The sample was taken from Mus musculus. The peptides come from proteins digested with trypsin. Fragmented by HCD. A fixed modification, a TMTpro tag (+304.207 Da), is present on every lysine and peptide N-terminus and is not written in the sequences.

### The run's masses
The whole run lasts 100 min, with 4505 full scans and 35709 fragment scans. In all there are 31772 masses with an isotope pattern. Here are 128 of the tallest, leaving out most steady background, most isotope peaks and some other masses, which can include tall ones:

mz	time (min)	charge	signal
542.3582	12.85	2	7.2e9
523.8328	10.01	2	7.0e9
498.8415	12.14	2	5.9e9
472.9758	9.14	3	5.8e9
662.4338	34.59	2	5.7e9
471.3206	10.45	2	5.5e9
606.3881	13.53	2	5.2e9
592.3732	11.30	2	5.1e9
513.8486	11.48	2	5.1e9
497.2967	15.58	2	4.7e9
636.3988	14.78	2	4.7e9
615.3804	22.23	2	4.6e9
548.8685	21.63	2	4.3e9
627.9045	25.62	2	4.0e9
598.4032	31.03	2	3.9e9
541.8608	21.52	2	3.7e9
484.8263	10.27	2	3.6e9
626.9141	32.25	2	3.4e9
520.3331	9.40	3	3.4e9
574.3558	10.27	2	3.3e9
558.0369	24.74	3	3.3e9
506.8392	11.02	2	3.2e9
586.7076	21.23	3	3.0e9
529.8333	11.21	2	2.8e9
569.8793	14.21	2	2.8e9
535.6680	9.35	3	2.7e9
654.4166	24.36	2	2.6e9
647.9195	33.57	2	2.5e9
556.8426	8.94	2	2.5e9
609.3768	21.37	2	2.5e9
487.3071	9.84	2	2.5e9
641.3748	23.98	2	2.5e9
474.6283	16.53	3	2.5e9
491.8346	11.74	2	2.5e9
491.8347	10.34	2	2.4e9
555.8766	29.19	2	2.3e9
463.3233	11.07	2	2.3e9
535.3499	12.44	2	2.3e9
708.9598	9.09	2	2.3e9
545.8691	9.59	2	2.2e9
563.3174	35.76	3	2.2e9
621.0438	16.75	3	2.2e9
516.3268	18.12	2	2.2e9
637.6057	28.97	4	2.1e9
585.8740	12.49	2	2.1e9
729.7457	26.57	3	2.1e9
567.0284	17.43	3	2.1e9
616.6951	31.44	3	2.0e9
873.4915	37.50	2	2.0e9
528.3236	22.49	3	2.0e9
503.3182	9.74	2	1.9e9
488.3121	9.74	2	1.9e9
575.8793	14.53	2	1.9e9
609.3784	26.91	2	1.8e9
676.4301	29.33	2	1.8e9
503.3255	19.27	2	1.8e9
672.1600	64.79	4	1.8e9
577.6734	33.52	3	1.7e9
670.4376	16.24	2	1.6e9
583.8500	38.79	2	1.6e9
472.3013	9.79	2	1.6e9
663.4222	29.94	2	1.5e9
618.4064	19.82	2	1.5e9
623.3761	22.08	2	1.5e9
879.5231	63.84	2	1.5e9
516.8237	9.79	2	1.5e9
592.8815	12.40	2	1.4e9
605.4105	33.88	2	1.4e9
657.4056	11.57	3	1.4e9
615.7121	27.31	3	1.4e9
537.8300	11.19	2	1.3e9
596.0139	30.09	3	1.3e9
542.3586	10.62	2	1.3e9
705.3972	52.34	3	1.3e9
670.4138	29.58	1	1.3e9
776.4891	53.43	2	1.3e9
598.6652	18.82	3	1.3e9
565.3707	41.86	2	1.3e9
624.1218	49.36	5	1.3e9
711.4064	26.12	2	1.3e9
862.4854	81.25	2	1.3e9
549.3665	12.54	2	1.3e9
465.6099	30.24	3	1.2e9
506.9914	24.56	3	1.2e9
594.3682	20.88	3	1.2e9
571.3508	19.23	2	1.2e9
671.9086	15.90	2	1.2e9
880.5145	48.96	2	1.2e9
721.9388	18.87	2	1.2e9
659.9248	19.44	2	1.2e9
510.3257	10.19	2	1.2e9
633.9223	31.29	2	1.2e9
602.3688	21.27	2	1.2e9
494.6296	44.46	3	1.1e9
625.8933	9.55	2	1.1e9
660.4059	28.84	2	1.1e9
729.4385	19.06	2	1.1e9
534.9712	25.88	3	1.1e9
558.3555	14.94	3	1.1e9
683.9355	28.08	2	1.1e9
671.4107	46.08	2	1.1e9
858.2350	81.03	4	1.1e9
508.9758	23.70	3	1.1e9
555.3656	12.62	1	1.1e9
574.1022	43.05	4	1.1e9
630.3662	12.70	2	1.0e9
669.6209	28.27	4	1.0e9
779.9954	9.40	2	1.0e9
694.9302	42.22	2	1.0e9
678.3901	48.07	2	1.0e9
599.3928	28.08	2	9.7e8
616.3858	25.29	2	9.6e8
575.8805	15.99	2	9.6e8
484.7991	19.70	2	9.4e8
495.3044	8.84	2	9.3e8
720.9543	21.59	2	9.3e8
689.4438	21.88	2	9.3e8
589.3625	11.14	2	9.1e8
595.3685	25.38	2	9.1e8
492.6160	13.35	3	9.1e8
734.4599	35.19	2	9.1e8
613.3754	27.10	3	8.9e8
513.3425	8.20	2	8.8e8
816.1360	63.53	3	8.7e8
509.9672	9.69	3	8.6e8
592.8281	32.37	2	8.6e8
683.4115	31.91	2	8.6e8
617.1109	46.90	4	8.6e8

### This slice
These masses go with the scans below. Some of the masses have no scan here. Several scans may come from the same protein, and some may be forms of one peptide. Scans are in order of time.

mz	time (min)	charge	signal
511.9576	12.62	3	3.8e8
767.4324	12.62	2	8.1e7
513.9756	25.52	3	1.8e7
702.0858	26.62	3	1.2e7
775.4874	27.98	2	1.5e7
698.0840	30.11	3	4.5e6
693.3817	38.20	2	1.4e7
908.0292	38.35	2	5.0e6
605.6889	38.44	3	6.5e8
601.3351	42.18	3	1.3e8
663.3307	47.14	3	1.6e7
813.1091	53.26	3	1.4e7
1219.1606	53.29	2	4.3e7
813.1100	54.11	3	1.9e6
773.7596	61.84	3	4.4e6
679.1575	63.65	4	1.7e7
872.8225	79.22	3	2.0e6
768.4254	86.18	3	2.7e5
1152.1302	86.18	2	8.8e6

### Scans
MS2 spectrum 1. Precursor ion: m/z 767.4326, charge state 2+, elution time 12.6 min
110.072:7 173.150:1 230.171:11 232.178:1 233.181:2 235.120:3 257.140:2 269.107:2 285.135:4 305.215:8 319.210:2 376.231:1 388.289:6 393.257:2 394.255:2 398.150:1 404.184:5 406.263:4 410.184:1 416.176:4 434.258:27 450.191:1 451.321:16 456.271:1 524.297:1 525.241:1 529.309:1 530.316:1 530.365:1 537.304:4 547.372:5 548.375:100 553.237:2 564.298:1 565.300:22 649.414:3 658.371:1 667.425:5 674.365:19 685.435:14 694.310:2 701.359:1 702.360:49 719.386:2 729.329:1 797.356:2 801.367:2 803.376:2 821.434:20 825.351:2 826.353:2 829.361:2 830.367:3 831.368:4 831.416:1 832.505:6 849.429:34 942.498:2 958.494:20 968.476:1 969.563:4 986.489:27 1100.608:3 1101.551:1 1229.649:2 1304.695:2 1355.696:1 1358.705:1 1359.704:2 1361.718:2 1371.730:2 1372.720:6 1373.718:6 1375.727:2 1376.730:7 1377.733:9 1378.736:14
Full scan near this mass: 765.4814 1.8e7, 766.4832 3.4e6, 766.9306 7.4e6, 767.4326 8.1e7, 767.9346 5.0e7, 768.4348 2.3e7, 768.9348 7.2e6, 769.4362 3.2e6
Suggested sequence: EMHFHPK (confidence 99%)
Protein: Pyruvate carboxylase, mitochondrial (Pc, Q05920)
Peak identities:
110.07 → H immonium
235.12 → int(HP)
257.14 → int(HF-CO)
269.11 → int(MH)
285.14 → int(HF)
305.22 → tag ion
406.26 → a1+
416.18 → int(MHF)
434.26 → b1+
451.32 → y1+
530.37 → y2-H2O+
537.30 → a2+
548.38 → y2+
553.24 → int(MHFH)
565.30 → b2+
667.43 → y3-H2O+
674.37 → a3+
685.44 → y3+
702.36 → b3+
821.43 → a4+
831.42 → b4-H2O+
832.51 → y4+
849.43 → b4+
958.49 → a5+
968.48 → b5-H2O+
969.56 → y5+
986.49 → b5+
1100.61 → y6+

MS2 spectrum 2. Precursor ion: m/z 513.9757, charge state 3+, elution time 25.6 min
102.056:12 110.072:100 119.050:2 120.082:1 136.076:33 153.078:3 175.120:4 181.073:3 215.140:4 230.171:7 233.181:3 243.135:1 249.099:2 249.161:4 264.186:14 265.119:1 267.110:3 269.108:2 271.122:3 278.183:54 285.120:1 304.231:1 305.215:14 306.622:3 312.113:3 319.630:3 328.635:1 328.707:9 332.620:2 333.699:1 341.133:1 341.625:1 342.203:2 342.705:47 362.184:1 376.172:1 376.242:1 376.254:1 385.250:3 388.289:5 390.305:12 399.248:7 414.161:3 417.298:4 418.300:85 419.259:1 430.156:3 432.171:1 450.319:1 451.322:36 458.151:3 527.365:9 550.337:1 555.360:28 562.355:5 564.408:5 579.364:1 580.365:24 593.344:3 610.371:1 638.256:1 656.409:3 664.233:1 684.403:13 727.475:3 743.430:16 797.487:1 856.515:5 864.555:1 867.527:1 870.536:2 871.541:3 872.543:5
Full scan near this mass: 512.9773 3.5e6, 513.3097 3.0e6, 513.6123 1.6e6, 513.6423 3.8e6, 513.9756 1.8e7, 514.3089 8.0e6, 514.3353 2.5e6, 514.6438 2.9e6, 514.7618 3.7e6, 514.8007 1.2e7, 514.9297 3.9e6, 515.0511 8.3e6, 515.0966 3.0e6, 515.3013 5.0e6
Suggested sequence: LHELYEK (confidence 99%)
Protein: Patatin-like phospholipase domain-containing protein 6 (Pnpla6, Q3TRM4)
Peak identities:
102.06 → E immonium
110.07 → H immonium
136.08 → Y immonium
215.14 → int(EL-CO)
243.14 → int(EL)
249.10 → int(HE-H2O)
267.11 → int(HE)
278.18 → b2++
305.22 → tag ion
333.70 → b3-H2O++
342.71 → b3++
390.31 → a1+
399.25 → b4++
418.30 → b1+
451.32 → y1+
527.37 → a2+
555.36 → b2+
562.36 → y2-H2O+
580.37 → y2+
656.41 → a3+
684.40 → b3+
743.43 → y3+
797.49 → b4+
856.52 → y4+

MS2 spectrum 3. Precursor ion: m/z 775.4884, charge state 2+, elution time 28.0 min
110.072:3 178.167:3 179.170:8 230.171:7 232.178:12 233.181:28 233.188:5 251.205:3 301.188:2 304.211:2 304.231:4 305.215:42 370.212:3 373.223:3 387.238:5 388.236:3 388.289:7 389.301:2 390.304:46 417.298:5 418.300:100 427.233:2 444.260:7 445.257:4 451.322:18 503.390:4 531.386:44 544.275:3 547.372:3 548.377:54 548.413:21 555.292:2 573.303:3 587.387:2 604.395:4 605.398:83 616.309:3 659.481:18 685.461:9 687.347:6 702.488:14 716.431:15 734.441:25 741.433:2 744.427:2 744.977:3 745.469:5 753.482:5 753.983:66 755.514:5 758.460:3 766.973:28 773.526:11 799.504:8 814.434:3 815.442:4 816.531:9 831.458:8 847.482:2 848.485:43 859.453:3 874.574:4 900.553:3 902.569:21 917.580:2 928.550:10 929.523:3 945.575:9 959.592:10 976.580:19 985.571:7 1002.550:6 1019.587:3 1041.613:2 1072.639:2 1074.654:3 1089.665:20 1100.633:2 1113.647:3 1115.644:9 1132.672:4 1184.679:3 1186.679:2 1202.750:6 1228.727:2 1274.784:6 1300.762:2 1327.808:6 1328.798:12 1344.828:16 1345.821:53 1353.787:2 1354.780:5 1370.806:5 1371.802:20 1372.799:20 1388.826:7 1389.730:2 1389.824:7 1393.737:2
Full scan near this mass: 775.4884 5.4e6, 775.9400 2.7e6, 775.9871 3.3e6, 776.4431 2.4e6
Suggested sequence: ILREEGPK (confidence 99%)
Protein: Electrogenic aspartate/glutamate antiporter SLC25A13, mitochondrial (Slc25a13, Q9QXX4)
Peak identities:
305.22 → tag ion
390.30 → a1+
418.30 → b1+
451.32 → y1+
503.39 → a2+
531.39 → b2+
548.38 → y2+
587.39 → y3-H2O+
605.40 → y3+
716.43 → y4-H2O+
734.44 → y4+
766.97 → prec-NH3++
799.50 → b4-NH3+
816.53 → b4+
917.58 → a5+
928.55 → b5-NH3+
945.58 → b5+
985.57 → b6-NH3+
1019.59 → y6+
1115.64 → y7-NH3+
1132.67 → y7+

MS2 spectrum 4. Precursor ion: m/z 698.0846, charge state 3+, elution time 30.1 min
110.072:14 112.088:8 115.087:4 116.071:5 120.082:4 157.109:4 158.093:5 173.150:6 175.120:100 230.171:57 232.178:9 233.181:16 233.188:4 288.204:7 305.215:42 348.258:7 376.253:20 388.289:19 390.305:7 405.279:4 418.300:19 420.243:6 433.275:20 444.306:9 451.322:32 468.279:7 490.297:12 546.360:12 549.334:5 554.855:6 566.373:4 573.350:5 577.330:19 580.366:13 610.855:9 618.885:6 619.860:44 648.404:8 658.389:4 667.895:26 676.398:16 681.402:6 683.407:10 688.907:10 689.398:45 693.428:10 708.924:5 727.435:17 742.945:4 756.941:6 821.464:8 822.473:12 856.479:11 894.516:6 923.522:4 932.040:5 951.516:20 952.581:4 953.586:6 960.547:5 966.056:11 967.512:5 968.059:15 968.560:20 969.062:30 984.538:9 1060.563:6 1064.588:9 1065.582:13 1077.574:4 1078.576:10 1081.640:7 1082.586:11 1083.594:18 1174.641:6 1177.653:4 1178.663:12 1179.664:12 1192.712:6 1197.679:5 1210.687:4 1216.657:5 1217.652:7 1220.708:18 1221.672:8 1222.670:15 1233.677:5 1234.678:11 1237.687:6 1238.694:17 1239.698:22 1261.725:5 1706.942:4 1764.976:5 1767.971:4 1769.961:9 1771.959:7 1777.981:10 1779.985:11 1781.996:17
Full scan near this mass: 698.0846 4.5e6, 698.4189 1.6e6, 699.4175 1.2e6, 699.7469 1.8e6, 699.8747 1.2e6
Suggested sequence: ANSVKQEFEK (confidence 99%)
Protein: Cullin-associated NEDD8-dissociated protein 1 (Cand1, Q6ZQ38)
Peak identities:
120.08 → F immonium
305.22 → tag ion
348.26 → a1+
376.25 → b1+
451.32 → y1+
490.30 → b2+
549.33 → a3+
554.86 → b5++
577.33 → b3+
580.37 → y2+
618.89 → b6++
648.40 → a4+
658.39 → b4-H2O+
676.40 → b4+
683.41 → b7++
708.92 → y6++
727.44 → y3+
756.94 → b8++
821.46 → b9++
856.48 → y4+
967.51 → y5-NH3+
984.54 → y5+
Probably mixed in: QLFEELRR (2+, m/z 697.91): y1+ 175.12, y3+ 444.31, b2+ 546.36, y4+ 573.35, b3+ 693.43, b4+ 822.47, b5+ 951.52, b7+ 1220.71

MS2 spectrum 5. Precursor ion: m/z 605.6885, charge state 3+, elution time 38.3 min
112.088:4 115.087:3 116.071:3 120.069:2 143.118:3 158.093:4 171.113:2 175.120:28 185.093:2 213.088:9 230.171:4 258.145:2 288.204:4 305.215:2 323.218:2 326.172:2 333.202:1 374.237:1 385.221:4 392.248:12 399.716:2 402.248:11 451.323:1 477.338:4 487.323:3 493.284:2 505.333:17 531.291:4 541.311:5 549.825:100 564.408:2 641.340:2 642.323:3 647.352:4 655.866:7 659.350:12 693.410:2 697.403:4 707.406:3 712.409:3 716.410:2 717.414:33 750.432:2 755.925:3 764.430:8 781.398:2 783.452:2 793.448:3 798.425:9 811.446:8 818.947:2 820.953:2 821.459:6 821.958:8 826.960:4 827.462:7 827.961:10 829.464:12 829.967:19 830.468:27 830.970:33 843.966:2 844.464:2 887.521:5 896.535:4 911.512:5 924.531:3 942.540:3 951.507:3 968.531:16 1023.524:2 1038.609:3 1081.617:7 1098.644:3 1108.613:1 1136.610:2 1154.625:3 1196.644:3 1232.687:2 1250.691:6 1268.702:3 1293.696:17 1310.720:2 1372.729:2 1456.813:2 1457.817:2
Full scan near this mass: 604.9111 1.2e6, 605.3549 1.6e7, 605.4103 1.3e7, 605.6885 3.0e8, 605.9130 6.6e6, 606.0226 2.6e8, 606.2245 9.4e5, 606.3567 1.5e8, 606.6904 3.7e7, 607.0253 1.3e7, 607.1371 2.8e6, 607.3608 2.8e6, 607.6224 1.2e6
Suggested sequence: SLPDLGLRQENIR (confidence 99%)
Protein: Pyruvate carboxylase, mitochondrial (Pc, Q05920)
Peak identities:
112.09 → R-NH3 immonium
143.12 → int(LG-CO)
158.09 → y1-NH3+
171.11 → int(LG)
175.12 → y1+
185.09 → int(PD-CO)
213.09 → int(PD)
288.20 → y2+
305.22 → tag ion
326.17 → int(LPD)
385.22 → y3-NH3+
392.25 → b1+
399.72 → y6-NH3++
402.25 → y3+
477.34 → a2+
487.32 → b2-H2O+
493.28 → y8++
505.33 → b2+
531.29 → y4+
541.31 → y9-NH3++
549.83 → y9++
641.34 → y5-H2O+
642.32 → y5-NH3+
647.35 → y11-NH3++
655.87 → y11++
659.35 → y5+
707.41 → b10++
712.41 → y12++
717.41 → b4+
764.43 → b11++
798.43 → y6-NH3+
887.52 → b6+
911.51 → y7-NH3+
968.53 → y8-NH3+
1081.62 → y9-NH3+
1098.64 → y9+
1196.64 → y10-NH3+
1293.70 → y11-NH3+
1310.72 → y11+

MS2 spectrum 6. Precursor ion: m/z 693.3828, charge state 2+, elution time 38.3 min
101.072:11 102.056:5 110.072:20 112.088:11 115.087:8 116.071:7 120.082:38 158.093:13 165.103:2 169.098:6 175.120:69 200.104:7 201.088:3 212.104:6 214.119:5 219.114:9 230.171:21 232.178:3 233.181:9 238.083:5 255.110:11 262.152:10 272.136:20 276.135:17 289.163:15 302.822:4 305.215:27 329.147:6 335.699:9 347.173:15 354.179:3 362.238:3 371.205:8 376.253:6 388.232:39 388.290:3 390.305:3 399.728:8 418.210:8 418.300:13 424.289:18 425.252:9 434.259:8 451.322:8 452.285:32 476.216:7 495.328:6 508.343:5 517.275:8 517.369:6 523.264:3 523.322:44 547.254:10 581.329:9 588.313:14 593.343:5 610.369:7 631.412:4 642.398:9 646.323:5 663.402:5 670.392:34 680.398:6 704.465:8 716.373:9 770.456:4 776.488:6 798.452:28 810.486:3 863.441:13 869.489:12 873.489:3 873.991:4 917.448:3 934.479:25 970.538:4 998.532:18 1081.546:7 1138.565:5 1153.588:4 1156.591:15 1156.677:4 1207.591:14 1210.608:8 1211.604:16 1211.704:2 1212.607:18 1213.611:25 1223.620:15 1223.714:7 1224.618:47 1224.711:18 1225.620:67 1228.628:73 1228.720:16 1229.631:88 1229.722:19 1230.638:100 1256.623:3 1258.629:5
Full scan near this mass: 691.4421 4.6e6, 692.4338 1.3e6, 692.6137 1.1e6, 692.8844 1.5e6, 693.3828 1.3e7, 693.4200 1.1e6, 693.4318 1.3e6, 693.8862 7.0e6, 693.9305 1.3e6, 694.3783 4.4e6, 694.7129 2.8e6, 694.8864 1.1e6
Suggested sequence: FAFQAEVNR (confidence 99%)
Protein: Endoplasmin (Hsp90b1, P08113)
Peak identities:
101.07 → Q immonium
102.06 → E immonium
112.09 → R-NH3 immonium
120.08 → F immonium
158.09 → y1-NH3+
175.12 → y1+
272.14 → y2-NH3+
289.16 → y2+
305.22 → tag ion
329.15 → int(QAE)
347.17 → int(AFQ)
371.21 → y3-NH3+
388.23 → y3+
418.21 → int(AFQA)
424.29 → a1+
452.29 → b1+
476.22 → int(FQAE)
495.33 → a2+
517.28 → y4+
523.32 → b2+
588.31 → y5+
642.40 → a3+
670.39 → b3+
716.37 → y6+
770.46 → a4+
798.45 → b4+
863.44 → y7+
869.49 → b5+
917.45 → y8-NH3+
934.48 → y8+
970.54 → a6+
998.53 → b6+

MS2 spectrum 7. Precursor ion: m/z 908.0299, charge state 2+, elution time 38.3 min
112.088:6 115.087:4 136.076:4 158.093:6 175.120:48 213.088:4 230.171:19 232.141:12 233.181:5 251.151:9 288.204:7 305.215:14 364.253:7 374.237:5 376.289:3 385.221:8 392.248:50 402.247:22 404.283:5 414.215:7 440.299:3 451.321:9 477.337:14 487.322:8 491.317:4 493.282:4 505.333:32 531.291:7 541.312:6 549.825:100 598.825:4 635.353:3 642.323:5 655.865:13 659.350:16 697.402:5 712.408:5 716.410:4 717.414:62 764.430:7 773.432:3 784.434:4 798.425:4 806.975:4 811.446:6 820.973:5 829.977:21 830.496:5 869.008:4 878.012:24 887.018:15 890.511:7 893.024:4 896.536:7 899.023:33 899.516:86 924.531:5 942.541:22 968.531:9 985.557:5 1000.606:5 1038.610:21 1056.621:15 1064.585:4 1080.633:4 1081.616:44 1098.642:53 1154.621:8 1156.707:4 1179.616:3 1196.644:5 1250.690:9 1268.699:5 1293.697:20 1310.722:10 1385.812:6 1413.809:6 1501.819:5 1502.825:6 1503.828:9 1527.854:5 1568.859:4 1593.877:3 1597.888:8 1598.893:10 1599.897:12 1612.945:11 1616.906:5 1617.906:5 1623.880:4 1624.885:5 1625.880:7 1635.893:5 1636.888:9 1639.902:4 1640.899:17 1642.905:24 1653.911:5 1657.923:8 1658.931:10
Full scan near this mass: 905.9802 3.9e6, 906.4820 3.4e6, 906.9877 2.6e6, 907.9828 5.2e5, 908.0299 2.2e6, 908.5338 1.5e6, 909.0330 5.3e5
The same neutral mass as scan 5, at another charge and at about the same time. Shared peaks include that scan's y4+, y5+, y8++, y9+, y9++, y11+, y11++ and y12++.
Suggested sequence: SLPDLGLRQENIR (confidence 99%)
Protein: Pyruvate carboxylase, mitochondrial (Pc, Q05920)
Peak identities:
112.09 → R-NH3 immonium
158.09 → y1-NH3+
175.12 → y1+
213.09 → int(PD)
288.20 → y2+
305.22 → tag ion
364.25 → a1+
385.22 → y3-NH3+
392.25 → b1+
402.25 → y3+
440.30 → int(LGLR)
477.34 → a2+
487.32 → b2-H2O+
493.28 → y8++
505.33 → b2+
531.29 → y4+
541.31 → y9-NH3++
549.83 → y9++
598.83 → y10-NH3++
642.32 → y5-NH3+
655.87 → y11++
659.35 → y5+
712.41 → y12++
717.41 → b4+
764.43 → b11++
798.43 → y6-NH3+
820.97 → b12++
830.50 → b5+
899.02 → prec-H2O++
899.52 → prec-NH3++
968.53 → y8-NH3+
985.56 → y8+
1000.61 → b7+
1080.63 → y9-H2O+
1081.62 → y9-NH3+
1098.64 → y9+
1156.71 → b8+
1196.64 → y10-NH3+
1293.70 → y11-NH3+
1310.72 → y11+
1385.81 → a10+
1413.81 → b10+
1527.85 → b11+

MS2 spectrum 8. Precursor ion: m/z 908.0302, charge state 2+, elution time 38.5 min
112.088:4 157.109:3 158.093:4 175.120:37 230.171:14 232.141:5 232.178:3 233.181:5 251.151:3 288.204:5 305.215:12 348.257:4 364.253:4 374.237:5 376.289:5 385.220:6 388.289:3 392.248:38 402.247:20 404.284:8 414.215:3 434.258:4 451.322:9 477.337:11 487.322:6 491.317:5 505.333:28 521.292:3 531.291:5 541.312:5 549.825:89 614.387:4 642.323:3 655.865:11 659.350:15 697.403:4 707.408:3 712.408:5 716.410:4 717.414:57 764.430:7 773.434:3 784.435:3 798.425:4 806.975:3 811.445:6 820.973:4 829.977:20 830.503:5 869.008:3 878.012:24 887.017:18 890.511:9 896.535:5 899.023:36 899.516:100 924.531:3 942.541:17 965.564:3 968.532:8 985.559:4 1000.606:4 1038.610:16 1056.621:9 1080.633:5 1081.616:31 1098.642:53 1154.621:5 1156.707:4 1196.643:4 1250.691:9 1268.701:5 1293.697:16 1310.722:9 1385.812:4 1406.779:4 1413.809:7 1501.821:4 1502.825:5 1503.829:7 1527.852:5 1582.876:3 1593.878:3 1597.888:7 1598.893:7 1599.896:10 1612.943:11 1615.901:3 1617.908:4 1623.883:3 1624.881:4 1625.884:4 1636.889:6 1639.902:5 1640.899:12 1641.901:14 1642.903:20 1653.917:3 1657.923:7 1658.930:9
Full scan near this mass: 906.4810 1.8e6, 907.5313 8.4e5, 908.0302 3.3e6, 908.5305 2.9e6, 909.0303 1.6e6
The same precursor as scan 7 and at about the same time. The peaks in common include that scan's y4+, y5+, y8+, y9+, y9++, y11+, y11++ and y12++.
Suggested sequence: SLPDLGLRQENIR (confidence 99%)
Protein: Pyruvate carboxylase, mitochondrial (Pc, Q05920)
Peak identities:
112.09 → R-NH3 immonium
157.11 → y1-H2O+
158.09 → y1-NH3+
175.12 → y1+
288.20 → y2+
305.22 → tag ion
364.25 → a1+
385.22 → y3-NH3+
392.25 → b1+
402.25 → y3+
414.22 → int(RQE)
477.34 → a2+
487.32 → b2-H2O+
505.33 → b2+
531.29 → y4+
541.31 → y9-NH3++
549.83 → y9++
642.32 → y5-NH3+
655.87 → y11++
659.35 → y5+
707.41 → b10++
712.41 → y12++
717.41 → b4+
764.43 → b11++
798.43 → y6-NH3+
820.97 → b12++
830.50 → b5+
899.02 → prec-H2O++
899.52 → prec-NH3++
968.53 → y8-NH3+
985.56 → y8+
1000.61 → b7+
1080.63 → y9-H2O+
1081.62 → y9-NH3+
1098.64 → y9+
1156.71 → b8+
1196.64 → y10-NH3+
1293.70 → y11-NH3+
1310.72 → y11+
1385.81 → a10+
1406.78 → y12-NH3+
1413.81 → b10+
1527.85 → b11+

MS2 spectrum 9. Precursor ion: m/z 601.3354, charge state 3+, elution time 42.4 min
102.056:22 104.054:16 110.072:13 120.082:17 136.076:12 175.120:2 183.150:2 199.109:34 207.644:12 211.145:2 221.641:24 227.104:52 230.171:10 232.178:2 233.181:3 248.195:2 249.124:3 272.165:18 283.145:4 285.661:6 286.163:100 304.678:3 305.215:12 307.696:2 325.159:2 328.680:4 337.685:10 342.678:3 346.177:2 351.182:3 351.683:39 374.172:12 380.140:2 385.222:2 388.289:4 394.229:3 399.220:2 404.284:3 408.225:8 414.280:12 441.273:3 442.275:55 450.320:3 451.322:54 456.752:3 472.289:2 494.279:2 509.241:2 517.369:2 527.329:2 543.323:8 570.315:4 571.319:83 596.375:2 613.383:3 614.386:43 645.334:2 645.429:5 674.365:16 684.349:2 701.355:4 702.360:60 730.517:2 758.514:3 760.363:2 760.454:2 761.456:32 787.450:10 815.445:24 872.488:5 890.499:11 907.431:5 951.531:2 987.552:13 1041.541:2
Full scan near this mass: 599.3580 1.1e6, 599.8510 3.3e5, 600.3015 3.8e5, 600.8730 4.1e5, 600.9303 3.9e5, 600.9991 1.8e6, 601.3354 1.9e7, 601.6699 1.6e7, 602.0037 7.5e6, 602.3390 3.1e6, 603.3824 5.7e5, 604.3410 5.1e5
Suggested sequence: HEMLPEFYK (confidence 99%)
Protein: Cullin-associated NEDD8-dissociated protein 1 (Cand1, Q6ZQ38)
Peak identities:
102.06 → E immonium
104.05 → M immonium
110.07 → H immonium
120.08 → F immonium
136.08 → Y immonium
183.15 → int(LP-CO)
199.11 → int(PE-CO)
211.15 → int(LP)
221.64 → b1++
227.10 → int(PE)
286.16 → b2++
305.22 → tag ion
307.70 → y2++
342.68 → b3-H2O++
351.68 → b3++
374.17 → int(PEF)
399.22 → b4-H2O++
408.23 → b4++
414.28 → a1+
442.28 → b1+
451.32 → y1+
456.75 → b5++
494.28 → y5++
543.32 → a2+
571.32 → b2+
596.38 → y2-H2O+
614.39 → y2+
674.37 → a3+
684.35 → b3-H2O+
702.36 → b3+
761.46 → y3+
787.45 → a4+
815.45 → b4+
872.49 → y4-H2O+
890.50 → y4+
987.55 → y5+
1041.54 → b6+

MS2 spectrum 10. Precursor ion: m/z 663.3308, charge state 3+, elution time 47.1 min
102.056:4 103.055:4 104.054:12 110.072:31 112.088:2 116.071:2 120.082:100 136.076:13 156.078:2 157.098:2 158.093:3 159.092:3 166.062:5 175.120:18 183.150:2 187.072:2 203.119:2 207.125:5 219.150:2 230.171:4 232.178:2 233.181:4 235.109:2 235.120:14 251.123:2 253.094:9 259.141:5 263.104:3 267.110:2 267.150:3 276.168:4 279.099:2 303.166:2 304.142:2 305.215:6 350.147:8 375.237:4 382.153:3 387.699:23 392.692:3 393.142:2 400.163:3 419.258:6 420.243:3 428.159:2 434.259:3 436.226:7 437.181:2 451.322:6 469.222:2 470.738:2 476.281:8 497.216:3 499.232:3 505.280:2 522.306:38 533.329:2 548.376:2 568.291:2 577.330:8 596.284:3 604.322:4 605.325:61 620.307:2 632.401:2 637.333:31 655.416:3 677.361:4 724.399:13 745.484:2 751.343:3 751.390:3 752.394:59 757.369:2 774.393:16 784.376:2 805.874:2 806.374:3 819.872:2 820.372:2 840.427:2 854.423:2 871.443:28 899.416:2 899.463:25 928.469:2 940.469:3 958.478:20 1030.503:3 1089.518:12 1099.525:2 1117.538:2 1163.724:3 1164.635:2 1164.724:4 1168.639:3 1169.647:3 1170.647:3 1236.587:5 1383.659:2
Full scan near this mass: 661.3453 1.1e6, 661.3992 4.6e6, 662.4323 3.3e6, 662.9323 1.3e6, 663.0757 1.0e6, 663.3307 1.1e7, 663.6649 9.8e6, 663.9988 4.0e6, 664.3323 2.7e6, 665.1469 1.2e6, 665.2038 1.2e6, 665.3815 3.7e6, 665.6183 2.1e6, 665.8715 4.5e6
Suggested sequence: NGEFFMSPHDFVTR (confidence 99%)
Protein: Electrogenic aspartate/glutamate antiporter SLC25A13, mitochondrial (Slc25a13, Q9QXX4)
Peak identities:
102.06 → E immonium
104.05 → M immonium
110.07 → H immonium
112.09 → R-NH3 immonium
120.08 → F immonium
158.09 → y1-NH3+
175.12 → y1+
187.07 → int(GE)
207.13 → int(PH-CO)
235.11 → int(DF-CO)
235.12 → int(PH)
253.09 → int(HD)
259.14 → y2-NH3+
263.10 → int(DF)
276.17 → y2+
305.22 → tag ion
350.15 → int(PHD)
375.24 → y3+
387.70 → y6++
400.16 → int(HDF)
419.26 → b1+
436.23 → y7++
437.18 → int(SPHD)
470.74 → y8-H2O++
476.28 → b2+
497.22 → int(PHDF)
499.23 → int(HDFV)
505.28 → y4-NH3+
522.31 → y4+
577.33 → a3+
596.28 → int(PHDFV)
605.33 → b3+
620.31 → y5-NH3+
637.33 → y5+
724.40 → a4+
752.39 → b4+
757.37 → y6-NH3+
774.39 → y6+
854.42 → y7-NH3+
871.44 → y7+
899.46 → b5+
940.47 → y8-H2O+
958.48 → y8+
1030.50 → b6+
1089.52 → y9+
1099.53 → b7-H2O+
1117.54 → b7+
1236.59 → y10+
1383.66 → y11+

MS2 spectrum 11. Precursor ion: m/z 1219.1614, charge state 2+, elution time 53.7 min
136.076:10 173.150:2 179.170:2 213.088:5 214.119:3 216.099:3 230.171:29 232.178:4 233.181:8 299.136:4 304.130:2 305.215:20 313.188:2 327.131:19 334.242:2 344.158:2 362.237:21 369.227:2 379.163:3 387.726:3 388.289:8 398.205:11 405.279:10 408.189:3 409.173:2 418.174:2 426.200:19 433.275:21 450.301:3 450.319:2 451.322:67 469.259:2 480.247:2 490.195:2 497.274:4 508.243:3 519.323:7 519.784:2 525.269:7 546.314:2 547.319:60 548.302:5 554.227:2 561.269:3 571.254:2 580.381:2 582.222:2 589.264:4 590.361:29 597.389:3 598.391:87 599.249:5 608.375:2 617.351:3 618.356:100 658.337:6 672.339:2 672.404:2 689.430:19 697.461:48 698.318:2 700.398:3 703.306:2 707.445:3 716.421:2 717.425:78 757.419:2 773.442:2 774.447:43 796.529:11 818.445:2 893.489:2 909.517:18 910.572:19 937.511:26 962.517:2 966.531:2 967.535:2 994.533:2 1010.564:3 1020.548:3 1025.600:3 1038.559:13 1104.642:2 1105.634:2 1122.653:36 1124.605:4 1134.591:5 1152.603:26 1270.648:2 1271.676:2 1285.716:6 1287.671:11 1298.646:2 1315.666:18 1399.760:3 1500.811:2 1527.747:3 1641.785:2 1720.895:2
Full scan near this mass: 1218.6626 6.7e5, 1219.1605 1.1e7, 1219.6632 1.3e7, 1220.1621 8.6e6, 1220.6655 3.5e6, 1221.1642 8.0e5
Suggested sequence: GANAVGYTNYPDNVVFK (confidence 99%)
Protein: Pyruvate carboxylase, mitochondrial (Pc, Q05920)
Peak identities:
136.08 → Y immonium
213.09 → int(PD)
214.12 → int(NV)
216.10 → int(TN)
305.22 → tag ion
313.19 → int(NVV)
327.13 → int(PDN)
334.24 → a1+
362.24 → b1+
379.16 → int(YTN)
405.28 → a2+
426.20 → int(PDNV)
433.28 → b2+
451.32 → y1+
490.20 → int(NYPD)
519.32 → a3+
525.27 → int(PDNVV)
547.32 → b3+
580.38 → y2-H2O+
590.36 → a4+
598.39 → y2+
618.36 → b4+
672.34 → int(PDNVVF)
689.43 → a5+
697.46 → y3+
700.40 → b5-NH3+
717.43 → b5+
757.42 → b6-NH3+
774.45 → b6+
796.53 → y4+
909.52 → a7+
910.57 → y5+
937.51 → b7+
1010.56 → a8+
1020.55 → b8-H2O+
1025.60 → y6+
1038.56 → b8+
1104.64 → y7-H2O+
1105.63 → y7-NH3+
1122.65 → y7+
1124.61 → a9+
1134.59 → b9-H2O+
1152.60 → b9+
1285.72 → y8+
1287.67 → a10+
1298.65 → b10-NH3+
1315.67 → b10+
1399.76 → y9+
1500.81 → y10+
1527.75 → b12+
1641.79 → b13+
1720.90 → y12+

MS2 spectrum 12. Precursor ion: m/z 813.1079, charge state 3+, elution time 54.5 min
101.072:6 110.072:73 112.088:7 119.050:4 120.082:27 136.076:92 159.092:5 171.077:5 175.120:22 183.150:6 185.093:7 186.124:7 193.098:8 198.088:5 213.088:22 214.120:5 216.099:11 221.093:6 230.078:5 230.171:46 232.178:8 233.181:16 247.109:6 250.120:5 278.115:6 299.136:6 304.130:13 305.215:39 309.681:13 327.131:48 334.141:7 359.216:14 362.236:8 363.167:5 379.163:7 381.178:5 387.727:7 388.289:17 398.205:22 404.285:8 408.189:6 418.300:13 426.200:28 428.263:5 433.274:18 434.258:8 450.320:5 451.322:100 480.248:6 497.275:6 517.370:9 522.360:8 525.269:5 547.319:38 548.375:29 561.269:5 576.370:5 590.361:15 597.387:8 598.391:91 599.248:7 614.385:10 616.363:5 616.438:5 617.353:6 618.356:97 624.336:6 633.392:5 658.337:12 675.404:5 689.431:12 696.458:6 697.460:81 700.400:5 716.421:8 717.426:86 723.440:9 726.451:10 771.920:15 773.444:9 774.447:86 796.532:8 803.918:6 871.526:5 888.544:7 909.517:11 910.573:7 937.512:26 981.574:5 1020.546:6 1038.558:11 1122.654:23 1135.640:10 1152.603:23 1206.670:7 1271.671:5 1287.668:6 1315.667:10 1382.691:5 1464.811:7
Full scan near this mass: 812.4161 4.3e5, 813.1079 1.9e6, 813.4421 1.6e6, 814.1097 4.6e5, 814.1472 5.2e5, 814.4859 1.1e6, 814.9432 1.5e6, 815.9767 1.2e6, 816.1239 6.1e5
The same neutral mass as scan 11, in a different charge state. Recurring here: scan 11's b9+, b10+, y1+, y2+, y3+, y4+, y5+ and y7+.
Suggested sequence: GANAVGYTNYPDNVVFK (confidence 99%)
Protein: Pyruvate carboxylase, mitochondrial (Pc, Q05920)
Peak identities:
120.08 → F immonium
136.08 → Y immonium
185.09 → int(PD-CO)
186.12 → int(NV-CO)
193.10 → int(GY-CO)
198.09 → int(TN-H2O)
213.09 → int(PD)
214.12 → int(NV)
216.10 → int(TN)
221.09 → int(GY)
230.08 → int(DN)
250.12 → int(NY-CO)
278.12 → int(NY)
305.22 → tag ion
327.13 → int(PDN)
362.24 → b1+
379.16 → int(YTN)
426.20 → int(PDNV)
433.27 → b2+
451.32 → y1+
525.27 → int(PDNVV)
547.32 → b3+
590.36 → a4+
598.39 → y2+
618.36 → b4+
689.43 → a5+
697.46 → y3+
700.40 → b5-NH3+
717.43 → b5+
774.45 → b6+
796.53 → y4+
909.52 → a7+
910.57 → y5+
937.51 → b7+
1020.55 → b8-H2O+
1038.56 → b8+
1122.65 → y7+
1152.60 → b9+
1287.67 → a10+
1315.67 → b10+

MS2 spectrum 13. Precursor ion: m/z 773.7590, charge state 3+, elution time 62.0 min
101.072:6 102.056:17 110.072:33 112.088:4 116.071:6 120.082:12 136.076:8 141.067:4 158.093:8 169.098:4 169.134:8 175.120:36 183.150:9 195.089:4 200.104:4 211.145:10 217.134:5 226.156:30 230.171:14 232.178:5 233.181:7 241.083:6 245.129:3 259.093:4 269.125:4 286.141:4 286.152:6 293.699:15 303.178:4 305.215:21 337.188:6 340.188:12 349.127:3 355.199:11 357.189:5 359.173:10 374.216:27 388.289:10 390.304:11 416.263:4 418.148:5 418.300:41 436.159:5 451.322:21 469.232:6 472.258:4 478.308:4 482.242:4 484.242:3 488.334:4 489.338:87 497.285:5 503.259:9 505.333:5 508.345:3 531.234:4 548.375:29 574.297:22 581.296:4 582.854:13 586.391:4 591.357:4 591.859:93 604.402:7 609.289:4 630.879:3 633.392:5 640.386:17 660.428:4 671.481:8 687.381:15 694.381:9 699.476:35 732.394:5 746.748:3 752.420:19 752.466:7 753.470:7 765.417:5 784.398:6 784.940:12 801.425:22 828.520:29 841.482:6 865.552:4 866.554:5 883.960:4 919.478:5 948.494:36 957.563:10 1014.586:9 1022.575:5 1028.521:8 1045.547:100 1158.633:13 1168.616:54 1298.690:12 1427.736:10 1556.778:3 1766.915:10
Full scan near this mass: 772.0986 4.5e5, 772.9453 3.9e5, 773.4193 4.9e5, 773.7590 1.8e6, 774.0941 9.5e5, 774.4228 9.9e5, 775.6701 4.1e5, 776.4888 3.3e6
Suggested sequence: IAPLEEGM[Oxidation]LPFNLAEAQR (confidence 90%)
Protein: Electrogenic aspartate/glutamate antiporter SLC25A13, mitochondrial (Slc25a13, Q9QXX4)
Peak identities:
101.07 → Q immonium
102.06 → E immonium
112.09 → R-NH3 immonium
120.08 → F immonium
158.09 → y1-NH3+
169.10 → int(AP)
175.12 → y1+
183.15 → int(PL-CO)
200.10 → int(AQ)
211.15 → int(PL)
217.13 → int(PF-CO)
241.08 → int(EE-H2O)
245.13 → int(PF)
259.09 → int(EE)
286.15 → y2-NH3+
303.18 → y2+
305.22 → tag ion
340.19 → int(PLE)
357.19 → y3-NH3+
359.17 → int(PFN)
374.22 → y3+
390.30 → a1+
418.30 → b1+
469.23 → int(PLEE)
472.26 → int(LPFN)
489.34 → b2+
503.26 → y4+
574.30 → y5+
586.39 → b3+
671.48 → a4+
687.38 → y6+
699.48 → b4+
752.42 → prec-CH4SO+++
784.40 → y7-NH3+
801.43 → y7+
828.52 → b5+
948.49 → y8+
957.56 → b6+
1014.59 → b7+
1028.52 → y9-NH3+
1045.55 → y9+
1158.63 → y10+
1298.69 → y12-CH4SO+
1427.74 → y13-CH4SO+
1556.78 → y14-CH4SO+
1766.92 → y16-CH4SO+

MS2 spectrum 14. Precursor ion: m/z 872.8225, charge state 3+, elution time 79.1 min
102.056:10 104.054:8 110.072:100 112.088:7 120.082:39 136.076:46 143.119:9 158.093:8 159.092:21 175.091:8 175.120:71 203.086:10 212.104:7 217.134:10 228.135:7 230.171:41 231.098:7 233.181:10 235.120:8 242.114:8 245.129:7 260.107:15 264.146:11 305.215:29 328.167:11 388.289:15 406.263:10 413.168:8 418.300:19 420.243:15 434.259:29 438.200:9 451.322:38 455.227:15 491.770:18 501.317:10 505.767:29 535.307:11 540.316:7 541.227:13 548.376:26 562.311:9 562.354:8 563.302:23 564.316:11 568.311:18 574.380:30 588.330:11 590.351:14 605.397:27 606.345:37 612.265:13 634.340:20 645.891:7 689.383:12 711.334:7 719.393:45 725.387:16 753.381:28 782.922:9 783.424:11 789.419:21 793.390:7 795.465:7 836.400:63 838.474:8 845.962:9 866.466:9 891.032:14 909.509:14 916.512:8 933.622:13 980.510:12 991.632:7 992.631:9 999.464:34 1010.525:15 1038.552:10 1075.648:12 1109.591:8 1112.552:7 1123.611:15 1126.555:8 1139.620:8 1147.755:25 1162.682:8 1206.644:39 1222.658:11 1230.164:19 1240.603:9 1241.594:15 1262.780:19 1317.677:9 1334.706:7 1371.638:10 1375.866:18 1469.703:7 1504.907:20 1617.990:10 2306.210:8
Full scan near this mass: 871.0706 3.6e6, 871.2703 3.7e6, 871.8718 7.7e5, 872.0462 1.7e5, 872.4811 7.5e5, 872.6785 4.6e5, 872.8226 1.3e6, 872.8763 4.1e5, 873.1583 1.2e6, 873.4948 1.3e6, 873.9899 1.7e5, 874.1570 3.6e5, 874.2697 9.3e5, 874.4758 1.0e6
Suggested sequence: EEASDYLELDTIKNLVR (confidence 99%)
Protein: Endoplasmin (Hsp90b1, P08113)
Peak identities:
102.06 → E immonium
112.09 → R-NH3 immonium
136.08 → Y immonium
158.09 → y1-NH3+
175.12 → y1+
305.22 → tag ion
406.26 → a1+
434.26 → b1+
501.32 → y4+
535.31 → a2+
563.30 → b2+
574.38 → y7++
606.35 → a3+
634.34 → b3+
836.40 → b5+
891.03 → y12++
933.62 → y5+
999.46 → b6+
1112.55 → b7+
1147.76 → y7+
1241.59 → b8+
1262.78 → y8+
1375.87 → y9+
1469.70 → b10+
1504.91 → y10+
1617.99 → y11+

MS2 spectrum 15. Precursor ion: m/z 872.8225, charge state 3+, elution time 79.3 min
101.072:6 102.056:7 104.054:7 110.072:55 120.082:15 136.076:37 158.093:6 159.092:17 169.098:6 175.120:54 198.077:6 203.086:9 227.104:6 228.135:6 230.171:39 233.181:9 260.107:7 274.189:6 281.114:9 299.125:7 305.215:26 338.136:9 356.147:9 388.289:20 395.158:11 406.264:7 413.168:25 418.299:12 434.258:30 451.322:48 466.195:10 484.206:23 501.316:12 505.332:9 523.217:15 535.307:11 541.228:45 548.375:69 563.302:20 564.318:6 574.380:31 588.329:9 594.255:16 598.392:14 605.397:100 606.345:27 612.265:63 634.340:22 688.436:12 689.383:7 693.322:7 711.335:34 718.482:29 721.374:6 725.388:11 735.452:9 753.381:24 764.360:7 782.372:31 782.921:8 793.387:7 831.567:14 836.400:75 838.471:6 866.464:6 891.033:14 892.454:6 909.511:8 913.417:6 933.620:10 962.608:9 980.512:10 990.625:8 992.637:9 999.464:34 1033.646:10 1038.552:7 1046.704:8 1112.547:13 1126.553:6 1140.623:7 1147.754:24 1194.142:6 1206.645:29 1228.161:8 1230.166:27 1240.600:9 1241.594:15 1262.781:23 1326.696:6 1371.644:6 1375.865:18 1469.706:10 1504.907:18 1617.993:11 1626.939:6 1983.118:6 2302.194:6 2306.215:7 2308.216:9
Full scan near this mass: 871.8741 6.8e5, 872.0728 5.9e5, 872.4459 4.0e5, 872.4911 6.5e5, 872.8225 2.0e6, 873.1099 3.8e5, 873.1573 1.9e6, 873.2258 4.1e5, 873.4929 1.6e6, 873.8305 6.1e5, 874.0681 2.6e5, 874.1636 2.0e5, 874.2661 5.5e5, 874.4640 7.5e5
The same precursor as scan 14 and at about the same time. Shared peaks include scan 14's y5+, y7+, y7++, y8+, y9+, y10+, y11+ and y12++.
Suggested sequence: EEASDYLELDTIKNLVR (confidence 99%)
Protein: Endoplasmin (Hsp90b1, P08113)
Peak identities:
102.06 → E immonium
136.08 → Y immonium
158.09 → y1-NH3+
175.12 → y1+
274.19 → y2+
305.22 → tag ion
406.26 → a1+
434.26 → b1+
501.32 → y4+
535.31 → a2+
563.30 → b2+
574.38 → y7++
606.35 → a3+
634.34 → b3+
688.44 → y9++
721.37 → b4+
836.40 → b5+
891.03 → y12++
933.62 → y5+
999.46 → b6+
1046.70 → y6+
1112.55 → b7+
1147.75 → y7+
1241.59 → b8+
1262.78 → y8+
1375.87 → y9+
1469.71 → b10+
1504.91 → y10+
1617.99 → y11+
1983.12 → y14+

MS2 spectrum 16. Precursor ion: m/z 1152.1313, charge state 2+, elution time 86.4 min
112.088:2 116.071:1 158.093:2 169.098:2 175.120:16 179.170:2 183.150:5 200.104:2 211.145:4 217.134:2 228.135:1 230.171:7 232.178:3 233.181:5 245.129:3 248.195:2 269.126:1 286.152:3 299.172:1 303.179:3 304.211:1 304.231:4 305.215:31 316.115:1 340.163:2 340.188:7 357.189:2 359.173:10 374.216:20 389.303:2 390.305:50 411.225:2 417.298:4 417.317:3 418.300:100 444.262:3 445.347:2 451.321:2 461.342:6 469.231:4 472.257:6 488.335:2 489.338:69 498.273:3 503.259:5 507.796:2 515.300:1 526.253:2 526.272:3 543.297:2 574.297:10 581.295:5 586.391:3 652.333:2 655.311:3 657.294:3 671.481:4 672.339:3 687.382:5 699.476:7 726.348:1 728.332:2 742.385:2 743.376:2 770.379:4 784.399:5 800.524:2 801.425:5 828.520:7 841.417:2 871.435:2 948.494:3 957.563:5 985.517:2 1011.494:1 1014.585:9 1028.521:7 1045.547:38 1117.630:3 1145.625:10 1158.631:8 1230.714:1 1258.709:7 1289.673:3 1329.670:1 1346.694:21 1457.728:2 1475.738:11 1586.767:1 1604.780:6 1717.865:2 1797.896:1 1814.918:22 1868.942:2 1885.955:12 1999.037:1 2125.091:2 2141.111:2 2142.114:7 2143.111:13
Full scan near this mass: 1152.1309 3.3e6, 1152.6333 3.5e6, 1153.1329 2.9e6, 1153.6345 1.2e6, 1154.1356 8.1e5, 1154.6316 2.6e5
Against scan 13, the neutral mass is about 16.01 Da lighter. Shared peaks include scan 13's y3+, y4+, y5+, y6+, y7+, y8+, y9+ and y10+.
Suggested sequence: IAPLEEGMLPFNLAEAQR (confidence 99%)
Protein: Electrogenic aspartate/glutamate antiporter SLC25A13, mitochondrial (Slc25a13, Q9QXX4)
Peak identities:
112.09 → R-NH3 immonium
158.09 → y1-NH3+
169.10 → int(AP)
175.12 → y1+
183.15 → int(PL-CO)
200.10 → int(AQ)
211.15 → int(PL)
217.13 → int(PF-CO)
228.14 → int(NL)
245.13 → int(PF)
286.15 → y2-NH3+
299.17 → int(NLA)
303.18 → y2+
305.22 → tag ion
316.12 → int(EEG)
340.19 → int(PLE)
357.19 → y3-NH3+
359.17 → int(PFN)
374.22 → y3+
390.31 → a1+
411.23 → int(APLE)
418.30 → b1+
461.34 → a2+
469.23 → int(PLEE)
472.26 → int(LPFN)
489.34 → b2+
503.26 → y4+
526.25 → int(PLEEG)
543.30 → int(PFNLA)
574.30 → y5+
586.39 → b3+
657.29 → int(PLEEGM)
671.48 → a4+
672.34 → int(PFNLAE)
687.38 → y6+
699.48 → b4+
784.40 → y7-NH3+
800.52 → a5+
801.43 → y7+
828.52 → b5+
948.49 → y8+
957.56 → b6+
1014.59 → b7+
1028.52 → y9-NH3+
1045.55 → y9+
1117.63 → a8+
1145.63 → b8+
1158.63 → y10+
1230.71 → a9+
1258.71 → b9+
1289.67 → y11+
1329.67 → y12-NH3+
1346.69 → y12+
1457.73 → y13-H2O+
1475.74 → y13+
1586.77 → y14-H2O+
1604.78 → y14+
1717.87 → y15+
1797.90 → y16-NH3+
1814.92 → y16+
1868.94 → y17-NH3+
1885.96 → y17+

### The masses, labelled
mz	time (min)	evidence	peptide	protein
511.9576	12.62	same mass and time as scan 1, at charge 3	EMHFHPK	Pc
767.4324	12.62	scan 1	EMHFHPK	Pc
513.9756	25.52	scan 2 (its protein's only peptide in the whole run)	LHELYEK	Pnpla6 (rests on one peptide)
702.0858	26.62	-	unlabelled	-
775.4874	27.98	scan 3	ILREEGPK	Slc25a13
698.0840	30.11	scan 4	ANSVKQEFEK	Cand1
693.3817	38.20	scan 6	FAFQAEVNR	Hsp90b1
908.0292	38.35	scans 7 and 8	SLPDLGLRQENIR	Pc
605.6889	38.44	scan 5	SLPDLGLRQENIR	Pc
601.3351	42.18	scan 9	HEMLPEFYK	Cand1
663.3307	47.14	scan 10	NGEFFMSPHDFVTR	Slc25a13
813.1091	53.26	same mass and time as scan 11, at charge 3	GANAVGYTNYPDNVVFK	Pc
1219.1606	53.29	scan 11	GANAVGYTNYPDNVVFK	Pc
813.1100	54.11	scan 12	GANAVGYTNYPDNVVFK	Pc
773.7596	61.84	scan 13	IAPLEEGM[Oxidation]LPFNLAEAQR	Slc25a13
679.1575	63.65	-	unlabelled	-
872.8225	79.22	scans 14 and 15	EEASDYLELDTIKNLVR	Hsp90b1
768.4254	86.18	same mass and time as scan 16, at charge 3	IAPLEEGMLPFNLAEAQR	Slc25a13
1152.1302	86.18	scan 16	IAPLEEGMLPFNLAEAQR	Slc25a13

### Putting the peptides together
- Scans 1, 5, 7, 8, 11 and 12: 3 peptides of Pyruvate carboxylase, mitochondrial (Pc, Q05920). These scans cover residues 356-368, 645-661 and 1097-1103 of its 1178 residues.
- Scans 3, 10, 13 and 16: 3 peptides of Electrogenic aspartate/glutamate antiporter SLC25A13, mitochondrial (Slc25a13, Q9QXX4). These scans cover residues 30-43, 293-310 and 570-577 of its 676 residues.
- Scans 4 and 9: 2 peptides of Cullin-associated NEDD8-dissociated protein 1 (Cand1, Q6ZQ38). These scans cover residues 365-373 and 1159-1168 of its 1230 residues.
- Scans 6, 14 and 15: 2 peptides of Endoplasmin (Hsp90b1, P08113). These scans cover residues 76-84 and 253-269 of its 802 residues.